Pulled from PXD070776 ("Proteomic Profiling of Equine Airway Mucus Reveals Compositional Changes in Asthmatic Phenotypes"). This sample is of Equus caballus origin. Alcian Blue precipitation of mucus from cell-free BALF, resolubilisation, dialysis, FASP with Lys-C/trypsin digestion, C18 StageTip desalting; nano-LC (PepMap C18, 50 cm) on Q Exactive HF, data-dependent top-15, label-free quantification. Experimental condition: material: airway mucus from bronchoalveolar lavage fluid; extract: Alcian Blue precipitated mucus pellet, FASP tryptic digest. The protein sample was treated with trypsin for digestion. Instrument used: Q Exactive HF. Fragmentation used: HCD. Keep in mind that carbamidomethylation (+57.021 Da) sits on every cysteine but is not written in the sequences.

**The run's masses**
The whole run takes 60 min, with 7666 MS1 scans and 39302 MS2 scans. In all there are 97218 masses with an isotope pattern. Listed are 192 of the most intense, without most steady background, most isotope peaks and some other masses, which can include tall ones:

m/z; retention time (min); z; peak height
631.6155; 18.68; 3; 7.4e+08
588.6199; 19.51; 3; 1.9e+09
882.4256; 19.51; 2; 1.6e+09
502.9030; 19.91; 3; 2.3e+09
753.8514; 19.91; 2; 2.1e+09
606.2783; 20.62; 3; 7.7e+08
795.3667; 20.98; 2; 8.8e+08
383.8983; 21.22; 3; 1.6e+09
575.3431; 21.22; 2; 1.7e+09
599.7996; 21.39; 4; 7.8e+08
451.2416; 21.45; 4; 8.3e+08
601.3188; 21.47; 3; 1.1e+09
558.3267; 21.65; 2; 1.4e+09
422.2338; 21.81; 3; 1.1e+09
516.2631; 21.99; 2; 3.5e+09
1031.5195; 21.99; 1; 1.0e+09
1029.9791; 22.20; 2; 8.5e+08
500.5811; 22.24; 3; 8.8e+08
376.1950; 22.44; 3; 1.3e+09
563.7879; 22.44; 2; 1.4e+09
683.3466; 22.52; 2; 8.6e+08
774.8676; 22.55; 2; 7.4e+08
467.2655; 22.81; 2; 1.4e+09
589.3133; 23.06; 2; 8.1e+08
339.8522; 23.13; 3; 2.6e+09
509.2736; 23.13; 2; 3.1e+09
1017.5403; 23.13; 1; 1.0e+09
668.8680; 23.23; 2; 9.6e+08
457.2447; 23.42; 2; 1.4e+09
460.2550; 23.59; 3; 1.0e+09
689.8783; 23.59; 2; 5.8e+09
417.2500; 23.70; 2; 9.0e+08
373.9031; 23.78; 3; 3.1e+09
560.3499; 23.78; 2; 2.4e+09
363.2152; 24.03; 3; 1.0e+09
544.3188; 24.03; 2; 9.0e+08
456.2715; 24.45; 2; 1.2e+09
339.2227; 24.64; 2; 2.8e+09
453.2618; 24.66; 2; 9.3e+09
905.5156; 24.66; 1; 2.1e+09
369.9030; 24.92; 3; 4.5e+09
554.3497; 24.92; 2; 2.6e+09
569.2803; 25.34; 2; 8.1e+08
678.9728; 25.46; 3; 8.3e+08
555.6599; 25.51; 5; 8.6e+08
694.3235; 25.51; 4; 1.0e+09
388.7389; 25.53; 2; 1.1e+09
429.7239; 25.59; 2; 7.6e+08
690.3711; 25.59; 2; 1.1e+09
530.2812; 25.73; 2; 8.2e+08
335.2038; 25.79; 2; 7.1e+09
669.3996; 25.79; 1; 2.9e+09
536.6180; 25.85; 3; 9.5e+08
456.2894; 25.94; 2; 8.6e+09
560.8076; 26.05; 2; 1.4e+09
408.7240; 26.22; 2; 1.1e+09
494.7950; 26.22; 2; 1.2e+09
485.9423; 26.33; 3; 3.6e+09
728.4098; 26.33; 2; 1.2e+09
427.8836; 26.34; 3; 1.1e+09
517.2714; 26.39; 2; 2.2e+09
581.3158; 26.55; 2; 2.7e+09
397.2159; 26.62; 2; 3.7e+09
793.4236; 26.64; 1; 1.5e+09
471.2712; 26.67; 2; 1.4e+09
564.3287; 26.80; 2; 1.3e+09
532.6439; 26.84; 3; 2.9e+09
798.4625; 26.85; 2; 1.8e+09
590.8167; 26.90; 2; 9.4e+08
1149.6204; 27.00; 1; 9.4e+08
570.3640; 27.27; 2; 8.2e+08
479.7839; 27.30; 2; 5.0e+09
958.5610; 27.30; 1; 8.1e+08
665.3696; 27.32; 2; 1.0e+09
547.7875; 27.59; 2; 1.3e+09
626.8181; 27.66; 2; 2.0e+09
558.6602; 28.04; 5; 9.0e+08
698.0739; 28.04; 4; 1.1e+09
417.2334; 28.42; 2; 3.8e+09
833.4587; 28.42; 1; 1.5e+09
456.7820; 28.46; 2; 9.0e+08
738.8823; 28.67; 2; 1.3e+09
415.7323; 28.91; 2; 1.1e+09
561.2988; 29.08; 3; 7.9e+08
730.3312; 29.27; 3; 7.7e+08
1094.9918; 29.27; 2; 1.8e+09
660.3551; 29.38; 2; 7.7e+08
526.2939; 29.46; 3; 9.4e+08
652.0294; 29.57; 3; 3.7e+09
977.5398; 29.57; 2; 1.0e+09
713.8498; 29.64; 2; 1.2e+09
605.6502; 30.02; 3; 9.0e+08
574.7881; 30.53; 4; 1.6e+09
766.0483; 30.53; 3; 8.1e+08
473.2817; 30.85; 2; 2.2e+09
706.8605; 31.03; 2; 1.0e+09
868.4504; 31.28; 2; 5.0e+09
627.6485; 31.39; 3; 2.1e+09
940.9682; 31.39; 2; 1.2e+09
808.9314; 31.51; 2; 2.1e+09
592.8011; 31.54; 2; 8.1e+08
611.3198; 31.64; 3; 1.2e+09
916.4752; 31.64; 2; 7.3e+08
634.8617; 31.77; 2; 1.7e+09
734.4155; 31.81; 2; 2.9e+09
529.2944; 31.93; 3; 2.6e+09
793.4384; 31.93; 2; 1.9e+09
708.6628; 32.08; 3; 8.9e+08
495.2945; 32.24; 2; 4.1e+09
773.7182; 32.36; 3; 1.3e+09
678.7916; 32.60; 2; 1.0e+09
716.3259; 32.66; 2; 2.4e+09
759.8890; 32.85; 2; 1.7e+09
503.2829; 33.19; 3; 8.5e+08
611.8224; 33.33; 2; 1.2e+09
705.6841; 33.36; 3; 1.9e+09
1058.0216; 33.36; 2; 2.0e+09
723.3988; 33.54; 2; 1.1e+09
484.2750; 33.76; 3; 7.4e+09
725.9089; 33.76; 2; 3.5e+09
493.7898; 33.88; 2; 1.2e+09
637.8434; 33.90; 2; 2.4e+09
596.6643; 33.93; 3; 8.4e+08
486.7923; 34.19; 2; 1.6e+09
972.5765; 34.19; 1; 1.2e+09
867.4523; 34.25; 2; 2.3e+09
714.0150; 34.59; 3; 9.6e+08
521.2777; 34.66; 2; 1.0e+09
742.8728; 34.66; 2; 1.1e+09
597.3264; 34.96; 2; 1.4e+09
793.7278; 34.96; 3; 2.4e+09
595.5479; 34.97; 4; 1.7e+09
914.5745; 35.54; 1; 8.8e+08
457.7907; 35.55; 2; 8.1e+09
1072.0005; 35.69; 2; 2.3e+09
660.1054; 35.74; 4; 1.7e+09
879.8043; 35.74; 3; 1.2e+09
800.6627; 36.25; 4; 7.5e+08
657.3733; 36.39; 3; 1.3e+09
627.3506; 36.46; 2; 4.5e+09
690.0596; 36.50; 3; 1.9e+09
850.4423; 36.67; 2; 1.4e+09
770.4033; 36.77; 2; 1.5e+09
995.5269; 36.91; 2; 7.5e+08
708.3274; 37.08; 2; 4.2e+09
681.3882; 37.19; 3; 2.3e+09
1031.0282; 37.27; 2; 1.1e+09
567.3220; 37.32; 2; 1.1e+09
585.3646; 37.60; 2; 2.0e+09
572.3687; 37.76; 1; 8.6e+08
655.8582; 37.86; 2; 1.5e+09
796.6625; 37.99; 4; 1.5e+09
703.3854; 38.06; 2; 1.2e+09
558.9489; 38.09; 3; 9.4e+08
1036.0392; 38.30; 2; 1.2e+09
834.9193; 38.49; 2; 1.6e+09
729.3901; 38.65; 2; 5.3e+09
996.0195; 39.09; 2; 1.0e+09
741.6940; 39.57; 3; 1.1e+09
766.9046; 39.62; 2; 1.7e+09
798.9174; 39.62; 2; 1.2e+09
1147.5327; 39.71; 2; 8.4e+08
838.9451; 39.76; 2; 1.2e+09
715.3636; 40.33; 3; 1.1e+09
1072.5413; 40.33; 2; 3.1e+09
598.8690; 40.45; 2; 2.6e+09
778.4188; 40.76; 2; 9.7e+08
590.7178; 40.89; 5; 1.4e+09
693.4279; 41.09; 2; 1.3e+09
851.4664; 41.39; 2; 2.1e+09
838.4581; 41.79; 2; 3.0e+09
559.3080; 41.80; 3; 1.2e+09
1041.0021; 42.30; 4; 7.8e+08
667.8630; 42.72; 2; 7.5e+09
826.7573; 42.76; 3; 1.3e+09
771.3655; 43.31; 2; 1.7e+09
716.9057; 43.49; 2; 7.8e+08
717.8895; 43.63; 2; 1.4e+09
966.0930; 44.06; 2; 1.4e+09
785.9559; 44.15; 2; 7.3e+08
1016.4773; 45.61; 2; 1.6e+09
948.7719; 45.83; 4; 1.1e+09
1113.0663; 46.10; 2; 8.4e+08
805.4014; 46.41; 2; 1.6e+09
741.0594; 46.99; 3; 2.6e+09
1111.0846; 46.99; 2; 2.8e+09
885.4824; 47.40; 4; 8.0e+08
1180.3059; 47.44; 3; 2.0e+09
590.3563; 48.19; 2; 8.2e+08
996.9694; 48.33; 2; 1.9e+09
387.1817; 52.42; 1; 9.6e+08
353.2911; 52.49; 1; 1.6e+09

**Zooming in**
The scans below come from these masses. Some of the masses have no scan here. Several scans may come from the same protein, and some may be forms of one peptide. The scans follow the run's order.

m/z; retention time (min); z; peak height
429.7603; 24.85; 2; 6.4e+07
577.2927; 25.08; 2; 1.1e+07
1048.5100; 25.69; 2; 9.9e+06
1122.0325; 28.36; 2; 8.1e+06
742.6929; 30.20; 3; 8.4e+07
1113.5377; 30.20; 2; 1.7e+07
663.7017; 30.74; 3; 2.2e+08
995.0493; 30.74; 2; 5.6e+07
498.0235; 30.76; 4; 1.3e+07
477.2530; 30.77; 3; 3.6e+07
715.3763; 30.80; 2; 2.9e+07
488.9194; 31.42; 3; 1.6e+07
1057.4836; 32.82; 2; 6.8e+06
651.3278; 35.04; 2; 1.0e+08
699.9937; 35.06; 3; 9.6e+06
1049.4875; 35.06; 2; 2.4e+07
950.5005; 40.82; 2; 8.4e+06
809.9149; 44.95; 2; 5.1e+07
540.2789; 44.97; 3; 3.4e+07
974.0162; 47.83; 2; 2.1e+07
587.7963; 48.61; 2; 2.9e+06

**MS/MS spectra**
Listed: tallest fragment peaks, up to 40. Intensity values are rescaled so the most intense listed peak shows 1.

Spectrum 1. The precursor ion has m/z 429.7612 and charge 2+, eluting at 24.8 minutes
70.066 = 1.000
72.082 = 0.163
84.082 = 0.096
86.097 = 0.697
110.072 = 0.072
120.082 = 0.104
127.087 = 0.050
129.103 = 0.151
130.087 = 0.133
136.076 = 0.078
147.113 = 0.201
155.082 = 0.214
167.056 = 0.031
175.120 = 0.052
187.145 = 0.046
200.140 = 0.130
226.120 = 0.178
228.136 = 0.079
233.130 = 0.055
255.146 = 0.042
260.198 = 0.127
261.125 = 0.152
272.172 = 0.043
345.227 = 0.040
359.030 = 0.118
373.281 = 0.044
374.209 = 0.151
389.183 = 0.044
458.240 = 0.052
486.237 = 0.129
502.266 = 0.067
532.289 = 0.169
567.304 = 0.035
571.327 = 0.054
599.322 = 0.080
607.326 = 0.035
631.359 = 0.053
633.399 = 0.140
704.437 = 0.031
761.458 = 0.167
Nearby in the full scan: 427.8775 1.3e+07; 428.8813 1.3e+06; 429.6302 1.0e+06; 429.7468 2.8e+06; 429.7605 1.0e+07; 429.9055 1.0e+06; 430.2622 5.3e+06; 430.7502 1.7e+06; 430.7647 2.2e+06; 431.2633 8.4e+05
Peak assignments: immonium P 70.066, immonium K-NH3 84.082, immonium L/I 86.097, a2 127.087, y1-H2O 129.103, y1-NH3 130.087, immonium Y 136.076, y1 147.113, b2 155.082, b3 226.120, int PY-CO 233.130, y2 260.198, int PY 261.125, y3 373.281, int PYI 374.209, int GAPY 389.183, a5 458.240, b5 486.237, a6 571.327, b6 599.322, y5 633.399, y6 704.437, y7 761.458
Suggested sequence: PGAPYILK, probability 99%

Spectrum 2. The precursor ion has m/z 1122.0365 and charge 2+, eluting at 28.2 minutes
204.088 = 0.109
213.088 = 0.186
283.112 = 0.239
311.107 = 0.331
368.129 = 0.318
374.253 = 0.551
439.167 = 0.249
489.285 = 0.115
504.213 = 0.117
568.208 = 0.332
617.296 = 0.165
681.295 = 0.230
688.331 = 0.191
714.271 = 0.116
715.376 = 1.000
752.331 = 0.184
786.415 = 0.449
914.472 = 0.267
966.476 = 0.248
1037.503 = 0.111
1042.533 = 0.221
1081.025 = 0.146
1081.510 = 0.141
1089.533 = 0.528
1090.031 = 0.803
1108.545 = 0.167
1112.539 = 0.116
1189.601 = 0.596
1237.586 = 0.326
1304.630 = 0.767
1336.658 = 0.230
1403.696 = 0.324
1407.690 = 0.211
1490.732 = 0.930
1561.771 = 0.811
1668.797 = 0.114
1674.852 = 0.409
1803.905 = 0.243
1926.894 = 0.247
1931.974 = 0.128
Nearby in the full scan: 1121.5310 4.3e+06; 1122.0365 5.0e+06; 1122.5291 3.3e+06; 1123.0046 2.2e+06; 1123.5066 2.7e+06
Peak assignments: a2 283.112, b2 311.107, b3 368.129, y3 374.253, b4 439.167, y4 489.285, b5-CH4SO 504.213, b5 568.208, b6-CH4SO 617.296, b6 681.295, b7-CH4SO 688.331, y6 715.376, b7 752.331, y7 786.415, y8 914.472, y18^2 966.476, y9 1042.533, prec-CH4SO^2 1089.533, prec-CH4SO^2 isotope 1090.031, y10 1189.601, y11 1304.630, y12 1403.696, y13 1490.732, y14 1561.771, y15 1674.852, y16 1803.905
Suggested sequence: M(+15.99)YGAELASVDFQQAPEDARK with an M+1 precursor, probability 99%

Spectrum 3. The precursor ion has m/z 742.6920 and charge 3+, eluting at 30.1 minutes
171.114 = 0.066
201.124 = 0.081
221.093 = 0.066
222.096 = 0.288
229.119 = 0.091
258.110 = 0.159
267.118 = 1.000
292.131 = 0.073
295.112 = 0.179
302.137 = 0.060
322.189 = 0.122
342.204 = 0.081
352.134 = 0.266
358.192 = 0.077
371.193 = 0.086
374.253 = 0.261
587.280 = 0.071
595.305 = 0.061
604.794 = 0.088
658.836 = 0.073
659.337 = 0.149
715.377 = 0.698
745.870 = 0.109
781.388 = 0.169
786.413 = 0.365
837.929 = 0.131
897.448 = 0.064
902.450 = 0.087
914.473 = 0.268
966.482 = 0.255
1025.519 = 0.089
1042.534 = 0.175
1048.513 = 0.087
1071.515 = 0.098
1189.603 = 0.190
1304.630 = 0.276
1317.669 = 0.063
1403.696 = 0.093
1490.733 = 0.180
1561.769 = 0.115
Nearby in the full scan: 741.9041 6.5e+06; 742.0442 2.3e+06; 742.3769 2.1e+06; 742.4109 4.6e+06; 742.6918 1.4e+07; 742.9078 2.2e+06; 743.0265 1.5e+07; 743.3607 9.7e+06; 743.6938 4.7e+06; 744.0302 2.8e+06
Peak assignments: int YG 221.093, int GAE 258.110, a2 267.118, int YGA 292.131, b2 295.112, int SVD 302.137, b3 352.134, y6^2 358.192, int GAEL 371.193, y3 374.253, y10^2 595.305, y6 715.377, y13^2 745.870, y14^2 781.388, y7 786.413, y15^2 837.929, y8-NH3 897.448, y16^2 902.450, y8 914.473, y18^2 966.482, y9 1042.534, y10 1189.603, y11 1304.630, y12 1403.696, y13 1490.733, y14 1561.769
Suggested sequence: MYGAELASVDFQQAPEDARK, probability 99%

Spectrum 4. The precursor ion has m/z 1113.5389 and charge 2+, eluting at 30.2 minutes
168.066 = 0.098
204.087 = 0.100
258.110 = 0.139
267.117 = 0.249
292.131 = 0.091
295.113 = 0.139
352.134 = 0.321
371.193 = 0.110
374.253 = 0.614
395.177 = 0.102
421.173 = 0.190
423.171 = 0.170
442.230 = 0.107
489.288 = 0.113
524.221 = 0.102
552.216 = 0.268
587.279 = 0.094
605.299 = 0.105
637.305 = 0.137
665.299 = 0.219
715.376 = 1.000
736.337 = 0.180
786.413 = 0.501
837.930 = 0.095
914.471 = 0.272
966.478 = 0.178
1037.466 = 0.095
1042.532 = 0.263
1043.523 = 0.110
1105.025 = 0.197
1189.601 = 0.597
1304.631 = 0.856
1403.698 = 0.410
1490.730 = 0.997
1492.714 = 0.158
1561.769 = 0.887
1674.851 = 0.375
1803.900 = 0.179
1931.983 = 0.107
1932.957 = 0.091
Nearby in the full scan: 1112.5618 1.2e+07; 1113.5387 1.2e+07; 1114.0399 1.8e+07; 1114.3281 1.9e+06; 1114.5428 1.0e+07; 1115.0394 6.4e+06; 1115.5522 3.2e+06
Same neutral mass as scan 3, at another charge and at about the same time. The peaks in common include scan 3's y9, y10, y11, y12, y13, y14, y15^2 and y18^2.
Peak assignments: int GAE 258.110, a2 267.117, int YGA 292.131, b2 295.113, b3 352.134, int GAEL 371.193, y3 374.253, a4 395.177, int YGAE 421.173, b4 423.171, a5 524.221, b5 552.216, a6 637.305, b6 665.299, y6 715.376, b7 736.337, y7 786.413, y15^2 837.930, y8 914.471, y18^2 966.478, b10 1037.466, y9 1042.532, prec-NH3^2 1105.025, y10 1189.601, y11 1304.631, y12 1403.698, y13 1490.730, y14 1561.769, y15 1674.851, y16 1803.900
Suggested sequence: MYGAELASVDFQQAPEDARK, probability 99%

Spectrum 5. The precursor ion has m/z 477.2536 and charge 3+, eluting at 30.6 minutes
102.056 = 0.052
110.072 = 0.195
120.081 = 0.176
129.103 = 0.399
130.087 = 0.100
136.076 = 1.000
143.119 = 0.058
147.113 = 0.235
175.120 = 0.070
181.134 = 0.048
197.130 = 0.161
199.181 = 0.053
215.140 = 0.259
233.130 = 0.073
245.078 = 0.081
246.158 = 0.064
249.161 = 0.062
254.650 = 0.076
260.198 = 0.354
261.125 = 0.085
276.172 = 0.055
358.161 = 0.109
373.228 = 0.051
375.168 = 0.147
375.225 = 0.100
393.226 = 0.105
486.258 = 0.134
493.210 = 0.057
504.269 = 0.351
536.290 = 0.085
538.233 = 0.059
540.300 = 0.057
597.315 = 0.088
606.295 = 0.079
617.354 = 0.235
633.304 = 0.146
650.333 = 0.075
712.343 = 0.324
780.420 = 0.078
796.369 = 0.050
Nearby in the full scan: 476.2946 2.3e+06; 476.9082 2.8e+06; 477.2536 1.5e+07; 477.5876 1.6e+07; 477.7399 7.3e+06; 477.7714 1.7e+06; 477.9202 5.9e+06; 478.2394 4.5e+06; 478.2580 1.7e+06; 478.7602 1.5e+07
Peak assignments: immonium E 102.056, immonium F 120.081, y1-H2O 129.103, y1-NH3 130.087, immonium Y 136.076, y1 147.113, int PY-CO 233.130, int ED 245.078, y2 260.198, int PY 261.125, b2 276.172, int IED 358.161, b3 373.228, int PYN 375.168, y3 375.225, y4-H2O 486.258, y4 504.269, b4 536.290, int PYNY 538.233, y5 617.354, b5-NH3 633.304, b5 650.333, y6 780.420, b6-NH3 796.369
Suggested sequence: KFPYNYIEDLK, probability 99%

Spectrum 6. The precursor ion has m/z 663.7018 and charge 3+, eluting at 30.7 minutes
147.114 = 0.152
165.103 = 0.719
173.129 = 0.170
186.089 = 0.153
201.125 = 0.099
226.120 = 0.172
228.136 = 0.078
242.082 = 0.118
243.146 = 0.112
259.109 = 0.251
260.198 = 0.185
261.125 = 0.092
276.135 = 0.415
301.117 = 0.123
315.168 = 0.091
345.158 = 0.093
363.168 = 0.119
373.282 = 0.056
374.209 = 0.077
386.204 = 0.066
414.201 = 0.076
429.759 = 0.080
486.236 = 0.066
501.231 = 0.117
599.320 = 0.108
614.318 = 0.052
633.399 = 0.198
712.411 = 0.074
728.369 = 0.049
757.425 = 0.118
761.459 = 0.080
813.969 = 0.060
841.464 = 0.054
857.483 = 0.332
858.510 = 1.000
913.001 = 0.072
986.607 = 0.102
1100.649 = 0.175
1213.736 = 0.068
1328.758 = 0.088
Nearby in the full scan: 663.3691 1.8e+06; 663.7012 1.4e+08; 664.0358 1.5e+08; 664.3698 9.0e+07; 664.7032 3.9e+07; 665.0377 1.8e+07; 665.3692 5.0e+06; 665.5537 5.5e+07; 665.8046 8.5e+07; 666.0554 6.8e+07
Against scan 1, this peptide measures about 1130.58 Da heavier. Recurring here: that scan's y1, y2, y3, y5 and y7.
Peak assignments: y1 147.114, int SL-CO 173.129, int NA 186.089, int SL 201.125, int PGA 226.120, int LN 228.136, int NK 243.146, b2-NH3 259.109, y2 260.198, int PY 261.125, b2 276.135, int NAD 301.117, int SLN 315.168, b3-H2O 345.158, b3 363.168, y3 373.282, int PYI 374.209, int SLNA 386.204, int LNAD 414.201, y8^2 429.759, int PGAPY 486.236, int PGAPYI 599.320, y5 633.399, y14^2 757.425, y7 761.459, y15^2 813.969, y16^2 857.483, y8 858.510, y9 986.607, y10 1100.649, y11 1213.736, y12 1328.758
Suggested sequence: FQSLNADINKPGAPYILK, probability 99%

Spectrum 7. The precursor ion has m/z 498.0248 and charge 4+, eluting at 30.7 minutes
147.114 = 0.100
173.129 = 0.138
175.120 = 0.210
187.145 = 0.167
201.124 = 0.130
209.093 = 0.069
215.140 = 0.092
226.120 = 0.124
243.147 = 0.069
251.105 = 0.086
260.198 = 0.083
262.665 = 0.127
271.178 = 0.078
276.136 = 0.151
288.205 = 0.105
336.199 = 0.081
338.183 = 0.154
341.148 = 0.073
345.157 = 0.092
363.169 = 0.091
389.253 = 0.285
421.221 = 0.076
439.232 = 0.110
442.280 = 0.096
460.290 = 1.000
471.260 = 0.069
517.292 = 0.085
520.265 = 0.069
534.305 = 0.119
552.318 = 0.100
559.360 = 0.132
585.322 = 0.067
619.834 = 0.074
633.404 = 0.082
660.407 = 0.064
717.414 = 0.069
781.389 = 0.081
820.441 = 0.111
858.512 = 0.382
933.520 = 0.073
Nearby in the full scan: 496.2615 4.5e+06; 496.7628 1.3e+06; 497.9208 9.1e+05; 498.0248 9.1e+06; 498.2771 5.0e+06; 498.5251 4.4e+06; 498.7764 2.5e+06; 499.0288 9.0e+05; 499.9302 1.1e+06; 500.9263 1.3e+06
Same neutral mass as scan 6, in a different charge state and at about the same time. Shared peaks include that scan's b2, b3, y1, y2, y5 and y8.
Peak assignments: y1 147.114, y3^2 187.145, int PGA 226.120, y2 260.198, b2 276.136, b3-H2O 345.157, b3 363.169, int DINK 471.260, y5 633.404, y8 858.512
Suggested sequence: FQSLNADINKPGAPYILK, probability 90%

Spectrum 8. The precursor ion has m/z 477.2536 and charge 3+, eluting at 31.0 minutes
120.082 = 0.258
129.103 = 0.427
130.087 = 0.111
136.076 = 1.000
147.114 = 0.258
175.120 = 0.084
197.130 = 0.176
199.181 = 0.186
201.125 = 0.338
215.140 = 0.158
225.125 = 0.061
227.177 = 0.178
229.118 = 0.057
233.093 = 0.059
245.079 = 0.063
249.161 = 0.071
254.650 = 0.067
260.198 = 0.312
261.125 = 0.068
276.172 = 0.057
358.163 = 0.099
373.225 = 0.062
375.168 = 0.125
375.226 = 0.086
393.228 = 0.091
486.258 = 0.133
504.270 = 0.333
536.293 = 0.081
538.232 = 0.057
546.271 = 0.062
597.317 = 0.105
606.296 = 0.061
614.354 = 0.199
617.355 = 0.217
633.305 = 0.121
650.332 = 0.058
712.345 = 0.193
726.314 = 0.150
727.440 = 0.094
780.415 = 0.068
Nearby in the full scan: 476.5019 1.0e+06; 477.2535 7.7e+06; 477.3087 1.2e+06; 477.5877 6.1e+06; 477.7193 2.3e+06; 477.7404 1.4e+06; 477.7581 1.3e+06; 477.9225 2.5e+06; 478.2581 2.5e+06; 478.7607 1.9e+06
Same precursor as scan 5 and at about the same time. The peaks in common include scan 5's b4, b5, y1, y2, y3, y4, y5 and y6.
Peak assignments: immonium F 120.082, y1-H2O 129.103, y1-NH3 130.087, immonium Y 136.076, y1 147.114, int DL-CO 201.125, int DL 229.118, int ED 245.079, y2 260.198, int PY 261.125, b2 276.172, int IED 358.163, b3 373.225, int PYN 375.168, y3 375.226, y4-H2O 486.258, y4 504.270, b4 536.293, int PYNY 538.232, y5 617.355, b5-NH3 633.305, b5 650.332, y6 780.415
Suggested sequence: KFPYNYIEDLK, probability 99%

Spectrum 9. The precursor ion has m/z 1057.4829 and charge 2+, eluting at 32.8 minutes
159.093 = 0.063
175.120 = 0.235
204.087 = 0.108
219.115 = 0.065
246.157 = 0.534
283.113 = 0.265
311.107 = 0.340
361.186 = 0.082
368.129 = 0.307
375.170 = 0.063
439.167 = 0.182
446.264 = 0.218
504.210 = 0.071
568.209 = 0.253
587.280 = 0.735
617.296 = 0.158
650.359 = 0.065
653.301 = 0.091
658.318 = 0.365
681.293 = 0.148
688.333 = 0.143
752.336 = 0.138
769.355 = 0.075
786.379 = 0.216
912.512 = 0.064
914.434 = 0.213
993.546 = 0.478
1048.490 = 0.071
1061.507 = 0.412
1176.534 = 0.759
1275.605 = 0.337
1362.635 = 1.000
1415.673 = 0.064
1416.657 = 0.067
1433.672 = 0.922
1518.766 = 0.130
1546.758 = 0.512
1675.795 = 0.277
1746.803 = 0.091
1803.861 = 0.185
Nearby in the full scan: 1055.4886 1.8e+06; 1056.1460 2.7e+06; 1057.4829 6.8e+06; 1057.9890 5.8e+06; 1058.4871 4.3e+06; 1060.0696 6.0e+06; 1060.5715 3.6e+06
Peak assignments: y1 175.120, y2 246.157, a2 283.113, b2 311.107, y3 361.186, b3 368.129, b4-CH4SO 375.170, b4 439.167, b5-CH4SO 504.210, b5 568.209, y5 587.280, b6-CH4SO 617.296, a6 653.301, y6 658.318, b6 681.293, b7-CH4SO 688.333, b7 752.336, y7-NH3 769.355, y7 786.379, y8 914.434, y9 1061.507, y10 1176.534, y11 1275.605, y12 1362.635, y13-H2O 1415.673, y13-NH3 1416.657, y13 1433.672, y14 1546.758, y15 1675.795, y17 1803.861
Suggested sequence: M(+15.99)YGAELASVDFQQAPEDAR, probability 99%

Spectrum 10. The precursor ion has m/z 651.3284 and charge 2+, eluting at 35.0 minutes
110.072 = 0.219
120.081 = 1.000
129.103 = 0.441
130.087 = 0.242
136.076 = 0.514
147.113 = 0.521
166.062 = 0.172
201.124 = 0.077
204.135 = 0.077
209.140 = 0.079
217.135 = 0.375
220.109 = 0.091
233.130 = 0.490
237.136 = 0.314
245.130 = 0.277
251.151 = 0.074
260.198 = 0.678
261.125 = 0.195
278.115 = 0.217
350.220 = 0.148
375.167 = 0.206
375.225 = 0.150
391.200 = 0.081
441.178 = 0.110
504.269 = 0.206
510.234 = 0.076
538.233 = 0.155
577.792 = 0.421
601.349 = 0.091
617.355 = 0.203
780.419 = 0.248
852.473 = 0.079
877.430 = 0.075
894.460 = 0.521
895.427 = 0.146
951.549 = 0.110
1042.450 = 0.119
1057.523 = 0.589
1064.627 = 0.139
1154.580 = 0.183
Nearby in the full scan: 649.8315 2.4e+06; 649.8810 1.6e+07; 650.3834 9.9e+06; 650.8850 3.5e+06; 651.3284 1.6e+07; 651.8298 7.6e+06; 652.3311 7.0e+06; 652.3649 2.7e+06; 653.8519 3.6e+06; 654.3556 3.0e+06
Compared with scan 5, this peptide measures about 128.10 Da lighter. Shared peaks include that scan's y1, y2, y3, y4, y5 and y6. Shifted by that mass: scan 5's b3 to 245.130 (b2 here).
Peak assignments: immonium F 120.081, y1-H2O 129.103, y1-NH3 130.087, immonium Y 136.076, y1 147.113, a2 217.135, int PY-CO 233.130, b2 245.130, y2 260.198, int PY 261.125, int YN 278.115, int PYN 375.167, y3 375.225, int NYI 391.200, int YNY 441.178, y4 504.269, int PYNY 538.233, y9^2 577.792, y5 617.355, y6 780.419, y7-NH3 877.430, y7 894.460, b8 1042.450, y8 1057.523, y9 1154.580
Suggested sequence: FPYNYIEDLK, probability 99%

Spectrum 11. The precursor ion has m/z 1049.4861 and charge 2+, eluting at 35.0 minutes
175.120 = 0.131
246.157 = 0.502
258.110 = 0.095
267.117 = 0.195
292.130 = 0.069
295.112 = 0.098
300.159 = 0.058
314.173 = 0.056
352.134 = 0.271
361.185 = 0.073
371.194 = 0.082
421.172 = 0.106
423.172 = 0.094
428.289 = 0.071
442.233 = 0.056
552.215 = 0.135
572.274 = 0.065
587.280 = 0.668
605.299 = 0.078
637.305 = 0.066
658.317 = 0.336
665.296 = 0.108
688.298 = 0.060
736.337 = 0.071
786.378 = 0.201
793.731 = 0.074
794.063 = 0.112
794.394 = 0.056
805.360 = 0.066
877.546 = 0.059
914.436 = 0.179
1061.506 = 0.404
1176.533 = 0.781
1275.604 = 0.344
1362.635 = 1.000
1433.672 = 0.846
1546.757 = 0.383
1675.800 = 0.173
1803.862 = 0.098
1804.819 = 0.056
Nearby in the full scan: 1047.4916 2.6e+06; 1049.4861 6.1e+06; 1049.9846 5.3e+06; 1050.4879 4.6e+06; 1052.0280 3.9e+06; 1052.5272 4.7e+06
Against scan 9, the neutral mass is about 15.99 Da lighter. Recurring here: scan 9's y9, y10, y11, y12, y13, y14, y15 and y17. Shifted by that mass: scan 9's b2 to 295.112, b3 to 352.134, b4 to 423.172, b5 to 552.215, b6 to 665.296.
Peak assignments: y1 175.120, y2 246.157, int GAE 258.110, a2 267.117, int YGA 292.130, b2 295.112, int AEL 314.173, b3 352.134, y3 361.185, int GAEL 371.194, int YGAE 421.172, b4 423.172, b5 552.215, y5 587.280, a6 637.305, y6 658.317, b6 665.296, b7 736.337, y7 786.378, b8-H2O 805.360, y8 914.436, y9 1061.506, y10 1176.533, y11 1275.604, y12 1362.635, y13 1433.672, y14 1546.757, y15 1675.800, y17 1803.862
Suggested sequence: MYGAELASVDFQQAPEDAR, probability 99%

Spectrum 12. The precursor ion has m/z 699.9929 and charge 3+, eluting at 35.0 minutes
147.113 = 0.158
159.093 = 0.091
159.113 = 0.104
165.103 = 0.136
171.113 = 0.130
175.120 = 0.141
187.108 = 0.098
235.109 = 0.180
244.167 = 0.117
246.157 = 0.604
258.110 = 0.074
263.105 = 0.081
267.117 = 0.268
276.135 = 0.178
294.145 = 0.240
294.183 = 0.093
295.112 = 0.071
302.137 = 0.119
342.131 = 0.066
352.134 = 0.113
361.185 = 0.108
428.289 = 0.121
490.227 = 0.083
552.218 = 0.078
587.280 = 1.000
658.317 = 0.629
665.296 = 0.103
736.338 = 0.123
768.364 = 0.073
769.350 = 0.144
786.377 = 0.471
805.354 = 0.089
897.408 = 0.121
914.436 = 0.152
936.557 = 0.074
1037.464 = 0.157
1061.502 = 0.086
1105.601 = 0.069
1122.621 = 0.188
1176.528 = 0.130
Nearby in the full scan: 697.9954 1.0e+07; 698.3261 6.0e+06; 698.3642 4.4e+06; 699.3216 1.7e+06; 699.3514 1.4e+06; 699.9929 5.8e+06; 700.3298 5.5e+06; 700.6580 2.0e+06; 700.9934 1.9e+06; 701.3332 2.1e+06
Same neutral mass as scan 11, in a different charge state and at about the same time. The peaks in common include that scan's y2, y3, y5, y6, y7, y8, y9 and y10.
Peak assignments: int SV-CO 159.113, y1 175.120, int SV 187.108, int DF-CO 235.109, y2 246.157, int GAE 258.110, int DF 263.105, a2 267.117, int FQ 276.135, y5^2 294.145, b2 295.112, int SVD 302.137, int PED 342.131, b3 352.134, y3 361.185, y4 490.227, b5 552.218, y5 587.280, y6 658.317, b6 665.296, b7 736.338, y7-H2O 768.364, y7-NH3 769.350, y7 786.377, b8-H2O 805.354, y8-NH3 897.408, y8 914.436, b10 1037.464, y9 1061.502, y10 1176.528
Suggested sequence: MYGAELASVDFQQAPEDAR, probability 99%

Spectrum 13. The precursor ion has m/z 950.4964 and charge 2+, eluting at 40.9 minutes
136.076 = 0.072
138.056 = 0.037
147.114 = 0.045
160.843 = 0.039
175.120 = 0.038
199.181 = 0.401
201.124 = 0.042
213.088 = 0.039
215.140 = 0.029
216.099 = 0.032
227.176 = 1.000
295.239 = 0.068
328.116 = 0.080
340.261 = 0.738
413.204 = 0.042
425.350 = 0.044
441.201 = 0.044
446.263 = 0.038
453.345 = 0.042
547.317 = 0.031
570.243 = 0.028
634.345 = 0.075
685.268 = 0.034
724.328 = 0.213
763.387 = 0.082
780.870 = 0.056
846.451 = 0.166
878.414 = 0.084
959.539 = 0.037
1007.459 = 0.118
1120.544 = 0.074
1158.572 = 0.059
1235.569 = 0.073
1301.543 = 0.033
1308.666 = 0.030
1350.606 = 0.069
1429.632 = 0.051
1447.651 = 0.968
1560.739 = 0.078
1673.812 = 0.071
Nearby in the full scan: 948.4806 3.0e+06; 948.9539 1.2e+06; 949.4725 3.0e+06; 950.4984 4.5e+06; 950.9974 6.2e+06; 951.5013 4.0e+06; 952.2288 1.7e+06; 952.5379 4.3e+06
Peak assignments: y1 147.114, a2 199.181, int PD 213.088, b2 227.176, int PDD 328.116, b3 340.261, a4 425.350, int LPDD 441.201, y4 446.263, b4 453.345, y5 547.317, int PDDIE 570.243, y6 634.345, int PDDIED 685.268, y13^2 724.328, y7 763.387, y14^2 780.870, y8 878.414, y9 1007.459, y10 1120.544, y11 1235.569, y12 1350.606, y13-H2O 1429.632, y13 1447.651, y14 1560.739, y15 1673.812
Suggested sequence: IILLPDDIEDESTGLEK, probability 99%

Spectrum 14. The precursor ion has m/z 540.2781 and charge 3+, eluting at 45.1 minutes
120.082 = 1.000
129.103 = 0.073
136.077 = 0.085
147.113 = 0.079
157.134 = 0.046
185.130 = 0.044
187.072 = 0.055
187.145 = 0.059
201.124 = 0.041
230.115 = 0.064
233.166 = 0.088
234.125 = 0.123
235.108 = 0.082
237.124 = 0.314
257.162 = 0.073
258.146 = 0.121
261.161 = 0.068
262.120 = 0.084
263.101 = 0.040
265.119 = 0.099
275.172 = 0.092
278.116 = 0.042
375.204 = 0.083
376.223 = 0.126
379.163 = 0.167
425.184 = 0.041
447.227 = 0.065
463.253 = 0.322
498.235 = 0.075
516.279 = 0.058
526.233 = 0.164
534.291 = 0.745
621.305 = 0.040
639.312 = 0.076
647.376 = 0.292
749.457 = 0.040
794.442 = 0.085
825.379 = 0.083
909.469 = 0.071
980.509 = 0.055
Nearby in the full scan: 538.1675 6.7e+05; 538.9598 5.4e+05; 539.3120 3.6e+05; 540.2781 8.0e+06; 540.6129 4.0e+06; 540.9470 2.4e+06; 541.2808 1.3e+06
Peak assignments: immonium F 120.082, y1-H2O 129.103, immonium Y 136.077, y1 147.113, int LA-CO 157.134, int LA 185.130, int AD 187.072, int TQ 230.115, int FL-CO 233.166, int NF-CO 234.125, int DF-CO 235.108, a2 237.124, y2-H2O 257.162, y2-NH3 258.146, int FL 261.161, int NF 262.120, int DF 263.101, b2 265.119, y2 275.172, int YN 278.116, int NFL 375.204, y3 376.223, b3 379.163, int YNF 425.184, int FLAD 447.227, y4 463.253, a4 498.235, y5-H2O 516.279, b4 526.233, y5 534.291, b5-H2O 621.305, b5 639.312, y6 647.376, y7 794.442, b7 825.379, y8 909.469, y9 980.509
Suggested sequence: TYNFLADFLASTQK, probability 99%

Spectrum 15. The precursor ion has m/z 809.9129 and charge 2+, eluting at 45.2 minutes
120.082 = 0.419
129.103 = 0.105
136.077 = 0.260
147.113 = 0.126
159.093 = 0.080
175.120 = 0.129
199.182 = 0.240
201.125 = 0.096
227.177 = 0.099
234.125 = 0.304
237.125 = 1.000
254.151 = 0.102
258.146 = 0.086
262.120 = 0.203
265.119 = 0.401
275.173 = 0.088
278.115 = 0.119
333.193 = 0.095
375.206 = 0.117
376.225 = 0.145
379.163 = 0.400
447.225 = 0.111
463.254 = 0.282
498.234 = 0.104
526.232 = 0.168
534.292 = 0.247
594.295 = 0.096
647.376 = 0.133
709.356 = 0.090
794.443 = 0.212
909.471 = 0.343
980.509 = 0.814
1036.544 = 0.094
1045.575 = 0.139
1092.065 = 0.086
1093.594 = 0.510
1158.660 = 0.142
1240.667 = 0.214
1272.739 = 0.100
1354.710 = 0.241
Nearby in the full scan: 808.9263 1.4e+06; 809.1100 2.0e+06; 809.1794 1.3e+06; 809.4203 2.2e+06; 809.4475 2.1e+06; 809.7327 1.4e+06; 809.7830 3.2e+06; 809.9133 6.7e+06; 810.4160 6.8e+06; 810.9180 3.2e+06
Same neutral mass as scan 14, in a different charge state and at about the same time. The peaks in common include that scan's y2, y3, y4, y5, y6, y7, y8 and y9.
Peak assignments: immonium F 120.082, y1-H2O 129.103, immonium Y 136.077, y1 147.113, int NF-CO 234.125, a2 237.125, y2-NH3 258.146, int NF 262.120, b2 265.119, y2 275.173, int YN 278.115, int NFL 375.206, y3 376.225, b3 379.163, int FLAD 447.225, y4 463.254, a4 498.234, b4 526.232, y5 534.292, y6 647.376, y7 794.443, y8 909.471, y9 980.509, y10 1093.594, y11 1240.667, y12 1354.710
Suggested sequence: TYNFLADFLASTQK, probability 99%

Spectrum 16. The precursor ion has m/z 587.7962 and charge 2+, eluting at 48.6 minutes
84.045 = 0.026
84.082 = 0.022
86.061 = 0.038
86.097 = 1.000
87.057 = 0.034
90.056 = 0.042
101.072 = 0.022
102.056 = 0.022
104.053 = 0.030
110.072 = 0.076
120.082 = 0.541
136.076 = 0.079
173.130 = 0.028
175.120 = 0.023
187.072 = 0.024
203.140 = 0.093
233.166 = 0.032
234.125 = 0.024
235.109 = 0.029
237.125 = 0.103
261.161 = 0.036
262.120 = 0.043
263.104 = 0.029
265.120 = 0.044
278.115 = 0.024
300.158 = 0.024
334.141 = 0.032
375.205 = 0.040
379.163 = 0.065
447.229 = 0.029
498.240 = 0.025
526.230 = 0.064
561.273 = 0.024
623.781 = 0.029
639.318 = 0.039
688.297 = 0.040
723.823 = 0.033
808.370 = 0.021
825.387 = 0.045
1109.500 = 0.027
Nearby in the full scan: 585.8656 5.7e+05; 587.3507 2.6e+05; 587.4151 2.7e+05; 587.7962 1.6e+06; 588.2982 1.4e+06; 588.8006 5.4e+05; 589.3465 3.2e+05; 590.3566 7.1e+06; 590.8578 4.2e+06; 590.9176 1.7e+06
Against scan 15, this peptide measures about 444.23 Da lighter. The peaks in common include that scan's b2, b3 and b4. Moved by the same mass: scan 15's y5 to 90.056 (y1 here), y6 to 203.140 (y2 here).
Peak assignments: immonium L/I 86.097, immonium N 87.057, y1 90.056, immonium F 120.082, immonium Y 136.076, int AD 187.072, y2 203.140, int FL-CO 233.166, int NF-CO 234.125, int DF-CO 235.109, a2 237.125, int FL 261.161, int NF 262.120, int DF 263.104, b2 265.120, int YN 278.115, int LAD 300.158, int ADF 334.141, int NFL 375.205, b3 379.163, y4-H2O 447.229, a4 498.240, b4 526.230, b5 639.318, b7 825.387
Suggested sequence: TYNFLADFLA, probability 99%

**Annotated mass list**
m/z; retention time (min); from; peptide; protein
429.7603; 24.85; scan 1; PGAPYILK; SERPINB1
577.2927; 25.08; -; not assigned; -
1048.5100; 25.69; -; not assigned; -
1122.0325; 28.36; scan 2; M(+15.99)YGAELASVDFQQAPEDARK with an M+1 precursor; SERPINB1
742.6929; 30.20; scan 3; MYGAELASVDFQQAPEDARK; SERPINB1
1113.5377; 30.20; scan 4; MYGAELASVDFQQAPEDARK; SERPINB1
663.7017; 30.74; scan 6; FQSLNADINKPGAPYILK; SERPINB1
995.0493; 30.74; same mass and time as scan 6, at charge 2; FQSLNADINKPGAPYILK; SERPINB1
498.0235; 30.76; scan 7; FQSLNADINKPGAPYILK; SERPINB1
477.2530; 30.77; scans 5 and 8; KFPYNYIEDLK; SERPINB1
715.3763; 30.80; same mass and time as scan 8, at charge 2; KFPYNYIEDLK; SERPINB1
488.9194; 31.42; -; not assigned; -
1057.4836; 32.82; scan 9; M(+15.99)YGAELASVDFQQAPEDAR; SERPINB1
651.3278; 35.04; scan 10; FPYNYIEDLK; SERPINB1
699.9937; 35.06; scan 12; MYGAELASVDFQQAPEDAR; SERPINB1
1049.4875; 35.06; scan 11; MYGAELASVDFQQAPEDAR; SERPINB1
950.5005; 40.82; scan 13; IILLPDDIEDESTGLEK; SERPINB1
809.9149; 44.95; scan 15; TYNFLADFLASTQK; SERPINB1
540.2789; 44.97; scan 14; TYNFLADFLASTQK; SERPINB1
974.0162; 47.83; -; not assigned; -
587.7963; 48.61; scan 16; TYNFLADFLA; SERPINB1

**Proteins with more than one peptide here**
- Scans 1, 2, 3, 4, 5, 6, 7, 8, 9, 10, 11, 12, 13, 14, 15 and 16: 9 peptides of Leukocyte elastase inhibitor (SERPINB1, P05619). These scans cover residues 70-87, 97-130, 203-213 and 229-245 of its 379 residues.